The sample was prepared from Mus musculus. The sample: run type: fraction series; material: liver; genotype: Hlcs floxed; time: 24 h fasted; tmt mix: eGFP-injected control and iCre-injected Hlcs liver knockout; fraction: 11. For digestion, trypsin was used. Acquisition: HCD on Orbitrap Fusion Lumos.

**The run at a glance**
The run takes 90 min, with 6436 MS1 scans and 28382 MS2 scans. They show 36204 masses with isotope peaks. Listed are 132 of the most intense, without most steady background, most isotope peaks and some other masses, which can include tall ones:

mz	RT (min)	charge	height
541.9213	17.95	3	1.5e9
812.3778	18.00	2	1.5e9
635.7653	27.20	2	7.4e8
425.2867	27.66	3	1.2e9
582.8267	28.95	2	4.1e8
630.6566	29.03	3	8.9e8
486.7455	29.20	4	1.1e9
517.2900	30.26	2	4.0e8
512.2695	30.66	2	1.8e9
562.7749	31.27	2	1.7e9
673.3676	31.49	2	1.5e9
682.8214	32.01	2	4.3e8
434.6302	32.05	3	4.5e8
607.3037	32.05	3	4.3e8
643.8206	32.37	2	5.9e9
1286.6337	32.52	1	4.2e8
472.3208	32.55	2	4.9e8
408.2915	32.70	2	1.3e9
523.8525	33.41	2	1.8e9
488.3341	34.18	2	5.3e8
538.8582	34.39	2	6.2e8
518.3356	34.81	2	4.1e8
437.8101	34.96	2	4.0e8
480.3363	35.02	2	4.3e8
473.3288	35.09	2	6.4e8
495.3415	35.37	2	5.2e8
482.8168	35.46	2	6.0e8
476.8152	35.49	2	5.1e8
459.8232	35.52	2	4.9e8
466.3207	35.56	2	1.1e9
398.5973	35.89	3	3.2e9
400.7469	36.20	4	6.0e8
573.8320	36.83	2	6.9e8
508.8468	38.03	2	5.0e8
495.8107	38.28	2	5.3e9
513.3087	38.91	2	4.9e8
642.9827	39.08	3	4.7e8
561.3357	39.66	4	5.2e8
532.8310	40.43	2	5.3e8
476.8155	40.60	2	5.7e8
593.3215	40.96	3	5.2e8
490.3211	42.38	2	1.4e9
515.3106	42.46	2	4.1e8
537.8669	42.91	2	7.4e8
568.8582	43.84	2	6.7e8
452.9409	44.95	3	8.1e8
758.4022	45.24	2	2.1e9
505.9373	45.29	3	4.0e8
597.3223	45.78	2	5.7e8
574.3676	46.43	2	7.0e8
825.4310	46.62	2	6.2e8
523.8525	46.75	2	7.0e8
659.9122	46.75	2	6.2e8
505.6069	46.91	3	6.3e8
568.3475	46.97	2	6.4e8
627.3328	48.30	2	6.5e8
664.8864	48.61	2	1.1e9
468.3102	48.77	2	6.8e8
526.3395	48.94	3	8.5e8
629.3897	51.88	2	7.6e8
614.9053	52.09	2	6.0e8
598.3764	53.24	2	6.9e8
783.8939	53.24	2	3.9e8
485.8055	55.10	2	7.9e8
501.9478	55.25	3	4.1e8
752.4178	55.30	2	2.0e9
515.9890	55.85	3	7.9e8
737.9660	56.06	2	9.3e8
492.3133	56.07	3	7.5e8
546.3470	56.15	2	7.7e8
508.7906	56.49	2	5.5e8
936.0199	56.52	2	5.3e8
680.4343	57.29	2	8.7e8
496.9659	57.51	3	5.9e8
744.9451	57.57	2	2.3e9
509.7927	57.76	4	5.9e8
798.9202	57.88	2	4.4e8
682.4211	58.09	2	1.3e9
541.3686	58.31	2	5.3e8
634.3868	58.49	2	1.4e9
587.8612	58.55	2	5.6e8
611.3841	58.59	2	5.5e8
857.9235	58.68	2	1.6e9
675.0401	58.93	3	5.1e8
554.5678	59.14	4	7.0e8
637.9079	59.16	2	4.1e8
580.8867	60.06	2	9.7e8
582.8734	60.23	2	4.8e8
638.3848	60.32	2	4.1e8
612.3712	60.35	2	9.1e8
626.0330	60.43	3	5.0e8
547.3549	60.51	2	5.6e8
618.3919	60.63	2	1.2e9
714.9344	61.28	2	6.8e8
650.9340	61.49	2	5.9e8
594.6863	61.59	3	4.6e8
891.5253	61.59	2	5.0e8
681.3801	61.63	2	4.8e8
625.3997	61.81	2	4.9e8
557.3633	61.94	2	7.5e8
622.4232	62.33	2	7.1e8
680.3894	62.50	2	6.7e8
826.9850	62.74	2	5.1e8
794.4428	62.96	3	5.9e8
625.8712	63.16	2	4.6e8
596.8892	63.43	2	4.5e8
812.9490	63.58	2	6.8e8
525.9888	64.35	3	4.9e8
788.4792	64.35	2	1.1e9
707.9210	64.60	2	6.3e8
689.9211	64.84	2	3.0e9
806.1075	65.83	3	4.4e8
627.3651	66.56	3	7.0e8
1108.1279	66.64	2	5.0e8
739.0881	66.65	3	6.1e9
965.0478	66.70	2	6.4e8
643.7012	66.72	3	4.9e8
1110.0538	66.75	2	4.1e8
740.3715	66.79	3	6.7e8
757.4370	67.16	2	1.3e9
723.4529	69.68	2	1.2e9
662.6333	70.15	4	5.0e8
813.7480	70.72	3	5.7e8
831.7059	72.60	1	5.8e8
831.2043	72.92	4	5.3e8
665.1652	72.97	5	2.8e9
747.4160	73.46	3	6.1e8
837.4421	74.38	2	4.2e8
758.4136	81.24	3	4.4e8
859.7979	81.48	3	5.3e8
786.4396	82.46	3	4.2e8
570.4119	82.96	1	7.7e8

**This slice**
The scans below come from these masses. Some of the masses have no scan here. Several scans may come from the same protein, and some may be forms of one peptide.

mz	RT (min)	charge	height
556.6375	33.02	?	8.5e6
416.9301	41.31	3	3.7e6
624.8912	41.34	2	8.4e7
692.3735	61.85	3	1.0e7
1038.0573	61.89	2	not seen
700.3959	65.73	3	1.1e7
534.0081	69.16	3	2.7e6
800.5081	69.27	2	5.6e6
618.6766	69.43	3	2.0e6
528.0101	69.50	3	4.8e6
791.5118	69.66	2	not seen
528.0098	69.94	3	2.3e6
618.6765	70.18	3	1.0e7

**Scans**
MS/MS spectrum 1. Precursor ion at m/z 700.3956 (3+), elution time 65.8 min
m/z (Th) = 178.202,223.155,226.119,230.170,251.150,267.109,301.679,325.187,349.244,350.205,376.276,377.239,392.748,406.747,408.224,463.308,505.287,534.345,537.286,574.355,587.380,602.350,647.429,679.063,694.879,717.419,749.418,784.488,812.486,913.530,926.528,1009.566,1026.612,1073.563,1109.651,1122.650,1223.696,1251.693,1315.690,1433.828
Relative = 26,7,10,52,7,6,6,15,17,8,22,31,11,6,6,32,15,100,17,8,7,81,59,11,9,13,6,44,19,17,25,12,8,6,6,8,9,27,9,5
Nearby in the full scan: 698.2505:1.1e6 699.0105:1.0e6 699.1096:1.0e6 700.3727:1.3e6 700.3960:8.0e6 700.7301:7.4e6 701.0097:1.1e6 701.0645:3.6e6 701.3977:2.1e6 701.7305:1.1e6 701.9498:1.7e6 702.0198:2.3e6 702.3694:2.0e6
Leading candidate: (+229.16)-FPQPLNM(+15.99)LEHLASK(+229.16) (confidence 99%)
Explained peaks:
223.16 → y2-H2O^2
226.12 → internal-PQ
230.17 → tag ion
251.15 → internal-HL
267.11 → internal-EH
325.19 → internal-PLN
349.24 → a1
376.28 → y1
377.24 → b1
392.75 → y5^2
463.31 → y2
534.35 → y3
574.36 → a3
602.35 → b3
647.43 → y4
679.06 → parent-CH4SO^3
717.42 → y11-CH4SO^2
749.42 → y11^2
784.49 → y5
812.49 → b5
913.53 → y6
926.53 → b6
1009.57 → b7-CH4SO
1026.61 → y7
1073.56 → b7
1109.65 → y8-CH4SO
1122.65 → b8-CH4SO
1223.70 → y9-CH4SO
1251.69 → b9-CH4SO
1315.69 → b9
1433.83 → y11-CH4SO

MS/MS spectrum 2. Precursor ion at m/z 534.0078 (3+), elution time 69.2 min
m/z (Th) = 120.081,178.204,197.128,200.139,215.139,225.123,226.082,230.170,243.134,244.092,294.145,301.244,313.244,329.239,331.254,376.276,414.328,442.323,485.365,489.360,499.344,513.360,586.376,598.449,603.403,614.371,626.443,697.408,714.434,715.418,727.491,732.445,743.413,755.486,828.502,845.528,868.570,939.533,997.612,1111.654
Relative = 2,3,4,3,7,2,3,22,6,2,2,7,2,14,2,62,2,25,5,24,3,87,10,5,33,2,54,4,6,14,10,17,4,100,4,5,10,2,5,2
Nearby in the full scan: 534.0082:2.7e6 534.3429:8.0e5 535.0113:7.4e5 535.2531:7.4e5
Leading candidate: (+229.16)-VLAIELENLK(+229.16) (confidence 99%)
Explained peaks:
215.14 → internal-IE-CO
225.12 → internal-IE-H2O
226.08 → internal-EN-H2O
230.17 → tag ion
243.13 → internal-IE
244.09 → internal-EN
301.24 → a1
329.24 → b1
376.28 → y1
414.33 → a2
442.32 → b2
485.37 → a3
489.36 → y2
513.36 → b3
586.38 → y3-NH3
598.45 → a4
603.40 → y3
626.44 → b4
714.43 → y4-H2O
715.42 → y4-NH3
727.49 → a5
732.45 → y4
755.49 → b5
828.50 → y5-NH3
845.53 → y5
868.57 → b6
997.61 → b7
1111.65 → b8

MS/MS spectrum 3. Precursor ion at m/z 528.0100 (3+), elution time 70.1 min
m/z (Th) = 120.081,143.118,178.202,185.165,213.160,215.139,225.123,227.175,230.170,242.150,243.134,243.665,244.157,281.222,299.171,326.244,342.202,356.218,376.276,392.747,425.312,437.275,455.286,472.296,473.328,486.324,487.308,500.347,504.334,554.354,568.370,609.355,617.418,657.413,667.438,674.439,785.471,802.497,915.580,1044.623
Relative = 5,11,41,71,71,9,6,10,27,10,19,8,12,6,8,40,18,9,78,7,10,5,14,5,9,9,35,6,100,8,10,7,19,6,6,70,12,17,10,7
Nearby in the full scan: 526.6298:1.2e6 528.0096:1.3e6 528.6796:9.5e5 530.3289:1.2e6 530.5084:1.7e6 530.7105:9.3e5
Leading candidate: VLLVLELQGLQK(+229.16) (confidence 99%)
Explained peaks:
185.17 → a2
213.16 → b2
215.14 → internal-LE-CO
225.12 → internal-LE-H2O
227.18 → internal-LL
230.17 → tag ion
242.15 → internal-LQ
243.13 → internal-LE
244.16 → y2-NH3^2
299.17 → internal-LQG
326.24 → b3
342.20 → internal-VLE
356.22 → internal-LEL
376.28 → y1
425.31 → b4
455.29 → internal-LVLE
486.32 → y2-H2O
487.31 → y2-NH3
504.33 → y2
617.42 → y3
657.41 → y4-NH3
667.44 → b6
674.44 → y4
785.47 → y5-NH3
802.50 → y5
915.58 → y6
1044.62 → y7

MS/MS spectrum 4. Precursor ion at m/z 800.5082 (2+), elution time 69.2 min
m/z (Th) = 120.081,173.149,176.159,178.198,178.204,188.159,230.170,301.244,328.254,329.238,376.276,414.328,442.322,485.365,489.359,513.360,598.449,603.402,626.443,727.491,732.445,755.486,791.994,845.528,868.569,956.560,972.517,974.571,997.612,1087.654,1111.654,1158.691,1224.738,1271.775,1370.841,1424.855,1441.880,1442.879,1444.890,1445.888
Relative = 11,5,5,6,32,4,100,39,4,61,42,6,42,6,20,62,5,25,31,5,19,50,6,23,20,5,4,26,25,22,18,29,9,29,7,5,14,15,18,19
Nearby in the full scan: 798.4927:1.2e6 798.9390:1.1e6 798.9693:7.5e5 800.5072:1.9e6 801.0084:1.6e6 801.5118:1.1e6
Same neutral mass as scan 2, in a different charge state and at about the same time. Recurring here: that scan's b6, b7, b8, y1, y2, y3, y4 and y5.
Leading candidate: (+229.16)-VLAIELENLK(+229.16) (confidence 99%)
Explained peaks:
230.17 → tag ion
301.24 → a1
329.24 → b1
376.28 → y1
414.33 → a2
442.32 → b2
485.37 → a3
489.36 → y2
513.36 → b3
598.45 → a4
603.40 → y3
626.44 → b4
727.49 → a5
732.45 → y4
755.49 → b5
791.99 → parent-NH3^2
845.53 → y5
868.57 → b6
956.56 → y6-H2O
974.57 → y6
997.61 → b7
1087.65 → y7
1111.65 → b8
1158.69 → y8
1224.74 → b9
1271.78 → y9

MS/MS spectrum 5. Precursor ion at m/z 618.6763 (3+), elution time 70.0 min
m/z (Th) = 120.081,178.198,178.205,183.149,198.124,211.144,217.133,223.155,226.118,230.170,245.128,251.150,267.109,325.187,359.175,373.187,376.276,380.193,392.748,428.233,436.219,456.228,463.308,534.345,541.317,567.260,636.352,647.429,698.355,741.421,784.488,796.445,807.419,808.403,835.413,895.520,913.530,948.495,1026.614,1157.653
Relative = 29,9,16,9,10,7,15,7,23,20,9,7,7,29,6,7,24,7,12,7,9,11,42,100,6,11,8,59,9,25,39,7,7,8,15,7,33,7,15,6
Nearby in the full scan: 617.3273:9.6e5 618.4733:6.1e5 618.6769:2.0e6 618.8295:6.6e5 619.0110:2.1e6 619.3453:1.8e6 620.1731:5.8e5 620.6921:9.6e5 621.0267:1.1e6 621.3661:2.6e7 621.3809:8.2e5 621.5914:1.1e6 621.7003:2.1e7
Against scan 1, this peptide measures about 245.16 Da lighter. The peaks in common include scan 1's y1, y2, y3, y4, y5, y5^2, y6 and y7.
Leading candidate: FPQPLNMLEHLASK(+229.16) (confidence 99%)
Explained peaks:
120.08 → imm F
183.15 → internal-PL-CO
198.12 → internal-PQ-CO
211.14 → internal-PL
217.13 → a2
223.16 → y2-H2O^2
226.12 → internal-PQ
230.17 → tag ion
245.13 → b2
251.15 → internal-HL
267.11 → internal-EH
325.19 → internal-PLN
359.18 → internal-LNM
373.19 → b3
376.28 → y1
380.19 → internal-LEH
392.75 → y5^2
456.23 → internal-PLNM
463.31 → y2
534.35 → y3
636.35 → y9^2
647.43 → y4
698.36 → internal-PLNMLE
741.42 → y11^2
784.49 → y5
796.45 → y12-H2O^2
895.52 → y6-H2O
913.53 → y6
1026.61 → y7
1157.65 → y8

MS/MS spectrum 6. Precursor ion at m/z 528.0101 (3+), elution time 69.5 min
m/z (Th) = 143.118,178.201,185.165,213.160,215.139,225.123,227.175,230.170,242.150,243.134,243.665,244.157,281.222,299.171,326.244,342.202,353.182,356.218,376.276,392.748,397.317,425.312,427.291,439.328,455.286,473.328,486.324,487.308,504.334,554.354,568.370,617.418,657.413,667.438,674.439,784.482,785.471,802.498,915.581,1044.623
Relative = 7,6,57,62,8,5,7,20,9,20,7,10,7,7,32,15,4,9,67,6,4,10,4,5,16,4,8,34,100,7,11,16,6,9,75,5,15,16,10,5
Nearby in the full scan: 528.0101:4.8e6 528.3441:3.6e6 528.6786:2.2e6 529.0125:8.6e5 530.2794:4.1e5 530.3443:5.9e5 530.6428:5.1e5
The same precursor as scan 3. Recurring here: scan 3's b6, y1, y2, y3, y4, y5, y6 and y7.
Leading candidate: VLLVLELQGLQK(+229.16) (confidence 99%)
Explained peaks:
185.17 → a2
213.16 → b2
215.14 → internal-LE-CO
225.12 → internal-LE-H2O
227.18 → internal-LL
230.17 → tag ion
242.15 → internal-LQ
243.13 → internal-LE
244.16 → y2-NH3^2
299.17 → internal-LQG
326.24 → b3
342.20 → internal-VLE
356.22 → internal-LEL
376.28 → y1
397.32 → a4
425.31 → b4
439.33 → internal-LLVL
455.29 → internal-LVLE
486.32 → y2-H2O
487.31 → y2-NH3
504.33 → y2
617.42 → y3
657.41 → y4-NH3
667.44 → b6
674.44 → y4
785.47 → y5-NH3
802.50 → y5
915.58 → y6
1044.62 → y7

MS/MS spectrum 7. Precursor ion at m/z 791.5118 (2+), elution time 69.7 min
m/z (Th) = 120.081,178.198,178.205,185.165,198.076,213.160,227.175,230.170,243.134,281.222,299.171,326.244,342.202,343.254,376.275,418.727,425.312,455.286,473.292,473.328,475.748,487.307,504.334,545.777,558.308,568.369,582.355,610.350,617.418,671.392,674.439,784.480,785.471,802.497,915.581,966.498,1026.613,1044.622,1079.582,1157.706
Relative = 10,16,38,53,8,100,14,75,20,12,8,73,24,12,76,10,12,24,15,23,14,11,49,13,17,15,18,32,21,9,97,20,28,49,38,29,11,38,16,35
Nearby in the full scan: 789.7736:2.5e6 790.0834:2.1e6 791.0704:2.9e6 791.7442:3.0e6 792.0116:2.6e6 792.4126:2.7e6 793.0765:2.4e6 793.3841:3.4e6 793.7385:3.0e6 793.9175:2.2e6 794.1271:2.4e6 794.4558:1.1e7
The same neutral mass as scan 6, in a different charge state and at about the same time. The peaks in common include that scan's b4, y1, y2, y3, y4, y5, y6 and y7.
Leading candidate: VLLVLELQGLQK(+229.16) (confidence 99%)
Explained peaks:
185.17 → a2
213.16 → b2
227.18 → internal-LL
230.17 → tag ion
243.13 → internal-LE
299.17 → internal-LQG
326.24 → b3
342.20 → internal-VLE
376.28 → y1
425.31 → b4
455.29 → internal-LVLE
487.31 → y2-NH3
504.33 → y2
617.42 → y3
674.44 → y4
785.47 → y5-NH3
802.50 → y5
915.58 → y6
1026.61 → y7-H2O
1044.62 → y7
1157.71 → y8

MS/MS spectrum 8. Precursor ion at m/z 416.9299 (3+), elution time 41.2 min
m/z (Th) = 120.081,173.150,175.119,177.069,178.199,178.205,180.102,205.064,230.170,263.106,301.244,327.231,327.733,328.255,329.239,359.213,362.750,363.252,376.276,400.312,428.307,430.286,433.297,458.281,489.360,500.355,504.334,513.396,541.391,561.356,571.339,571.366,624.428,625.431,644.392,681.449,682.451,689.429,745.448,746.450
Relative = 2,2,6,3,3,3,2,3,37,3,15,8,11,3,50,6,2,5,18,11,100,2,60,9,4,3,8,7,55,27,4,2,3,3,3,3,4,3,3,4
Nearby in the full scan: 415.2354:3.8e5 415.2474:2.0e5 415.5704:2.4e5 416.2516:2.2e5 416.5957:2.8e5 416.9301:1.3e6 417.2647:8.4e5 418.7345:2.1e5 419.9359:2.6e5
Leading candidate: (+229.16)-VVIM(+15.99)GAGK(+229.16) (confidence 99%)
Explained peaks:
177.07 → internal-M(+15.99)G-CO
205.06 → internal-M(+15.99)G
230.17 → tag ion
301.24 → a1
329.24 → b1
376.28 → y1
400.31 → a2
428.31 → b2
433.30 → y2
504.33 → y3
513.40 → a3
541.39 → b3
561.36 → y4
624.43 → b4-CH4SO
644.39 → y5-CH4SO
681.45 → b5-CH4SO
745.45 → b5

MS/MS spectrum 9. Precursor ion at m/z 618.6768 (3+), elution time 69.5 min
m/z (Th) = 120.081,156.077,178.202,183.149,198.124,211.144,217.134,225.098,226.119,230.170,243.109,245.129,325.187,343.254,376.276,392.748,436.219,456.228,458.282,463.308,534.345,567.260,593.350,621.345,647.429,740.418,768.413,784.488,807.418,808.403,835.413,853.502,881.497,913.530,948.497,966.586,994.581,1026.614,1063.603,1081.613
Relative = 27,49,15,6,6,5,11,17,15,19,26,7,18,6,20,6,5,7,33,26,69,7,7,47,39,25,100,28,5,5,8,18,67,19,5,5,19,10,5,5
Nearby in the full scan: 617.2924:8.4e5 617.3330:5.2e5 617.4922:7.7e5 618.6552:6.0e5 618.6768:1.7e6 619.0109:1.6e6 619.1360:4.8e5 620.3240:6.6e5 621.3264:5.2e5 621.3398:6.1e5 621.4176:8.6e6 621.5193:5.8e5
Same precursor as scan 5. The peaks in common include that scan's y1, y2, y3, y4, y5, y5^2, y6 and y7.
Leading candidate: FPQPLNMLEHLASK(+229.16) (confidence 99%)
Explained peaks:
120.08 → imm F
217.13 → a2
230.17 → tag ion
245.13 → b2
325.19 → internal-PLN
376.28 → y1
392.75 → y5^2
456.23 → internal-PLNM
463.31 → y2
534.35 → y3
647.43 → y4
784.49 → y5
913.53 → y6
1026.61 → y7

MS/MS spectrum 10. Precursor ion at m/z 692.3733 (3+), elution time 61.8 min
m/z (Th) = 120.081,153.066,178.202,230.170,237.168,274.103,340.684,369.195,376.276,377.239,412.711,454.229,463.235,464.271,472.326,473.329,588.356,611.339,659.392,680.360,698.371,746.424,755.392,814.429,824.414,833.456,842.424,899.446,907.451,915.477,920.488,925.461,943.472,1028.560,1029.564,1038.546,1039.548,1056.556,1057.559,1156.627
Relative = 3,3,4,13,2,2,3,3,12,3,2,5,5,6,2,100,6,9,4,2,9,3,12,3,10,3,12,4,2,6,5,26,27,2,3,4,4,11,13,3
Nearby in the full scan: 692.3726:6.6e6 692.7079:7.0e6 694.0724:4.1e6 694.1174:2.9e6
Leading candidate: (+229.16)-FSFSGSTLVSSSADPK(+229.16) (confidence 99%)
Explained peaks:
120.08 → imm F
230.17 → tag ion
237.17 → y2^2
274.10 → internal-SAD
376.28 → y1
377.24 → b1
464.27 → b2
473.33 → y2
588.36 → y3
611.34 → b3
659.39 → y4
680.36 → b4-H2O
698.37 → b4
746.42 → y5
755.39 → b5
814.43 → a6
824.41 → b6-H2O
833.46 → y6
842.42 → b6
915.48 → a7
920.49 → y7
925.46 → b7-H2O
943.47 → b7
1028.56 → a8
1038.55 → b8-H2O
1039.55 → b8-H2O iso1
1056.56 → b8
1057.56 → b8 iso1

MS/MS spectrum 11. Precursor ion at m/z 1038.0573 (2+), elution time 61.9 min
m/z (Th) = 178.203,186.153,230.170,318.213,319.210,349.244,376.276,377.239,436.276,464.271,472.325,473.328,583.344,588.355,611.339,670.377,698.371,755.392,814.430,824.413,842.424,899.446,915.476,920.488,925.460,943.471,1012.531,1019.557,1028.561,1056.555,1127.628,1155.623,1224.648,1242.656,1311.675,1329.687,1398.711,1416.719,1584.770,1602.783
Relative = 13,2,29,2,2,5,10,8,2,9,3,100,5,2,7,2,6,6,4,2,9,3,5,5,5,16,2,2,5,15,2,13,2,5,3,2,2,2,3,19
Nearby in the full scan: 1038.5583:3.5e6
The same neutral mass as scan 10, at another charge and at about the same time. Shared peaks include scan 10's b5, b6, b7, b8, y1, y2, y3 and y7.
Leading candidate: (+229.16)-FSFSGSTLVSSSADPK(+229.16) (confidence 99%)
Explained peaks:
230.17 → tag ion
349.24 → a1
376.28 → y1
377.24 → b1
436.28 → a2
464.27 → b2
473.33 → y2
583.34 → a3
588.36 → y3
611.34 → b3
670.38 → a4
698.37 → b4
755.39 → b5
814.43 → a6
824.41 → b6-H2O
842.42 → b6
915.48 → a7
920.49 → y7
925.46 → b7-H2O
943.47 → b7
1019.56 → y8
1028.56 → a8
1056.56 → b8
1127.63 → a9
1155.62 → b9
1224.65 → b10-H2O
1242.66 → b10
1311.68 → b11-H2O
1329.69 → b11
1398.71 → b12-H2O
1416.72 → b12
1584.77 → b14-H2O
1602.78 → b14

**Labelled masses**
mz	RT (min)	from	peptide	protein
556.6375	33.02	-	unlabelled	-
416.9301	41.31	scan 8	(+229.16)-VVIM(+15.99)GAGK(+229.16)	Ganab
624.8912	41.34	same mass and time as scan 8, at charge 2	(+229.16)-VVIM(+15.99)GAGK(+229.16)	Ganab
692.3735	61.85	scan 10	(+229.16)-FSFSGSTLVSSSADPK(+229.16)	Ganab
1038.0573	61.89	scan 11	(+229.16)-FSFSGSTLVSSSADPK(+229.16)	Ganab
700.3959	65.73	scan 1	(+229.16)-FPQPLNM(+15.99)LEHLASK(+229.16)	Ganab
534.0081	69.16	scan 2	(+229.16)-VLAIELENLK(+229.16)	Shtn1
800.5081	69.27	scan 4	(+229.16)-VLAIELENLK(+229.16)	Shtn1
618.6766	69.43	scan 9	FPQPLNMLEHLASK(+229.16)	Ganab
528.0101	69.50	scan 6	VLLVLELQGLQK(+229.16)	Ganab
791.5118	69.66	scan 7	VLLVLELQGLQK(+229.16)	Ganab
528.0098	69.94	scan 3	VLLVLELQGLQK(+229.16)	Ganab
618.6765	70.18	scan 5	FPQPLNMLEHLASK(+229.16)	Ganab

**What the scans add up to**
- Scans 1, 3, 5, 6, 7, 8, 9, 10 and 11: 4 peptides of Neutral alpha-glucosidase AB (Ganab, Q8BHN3). These scans cover residues 85-96, 446-459, 865-880 and 892-899 of its 944 residues.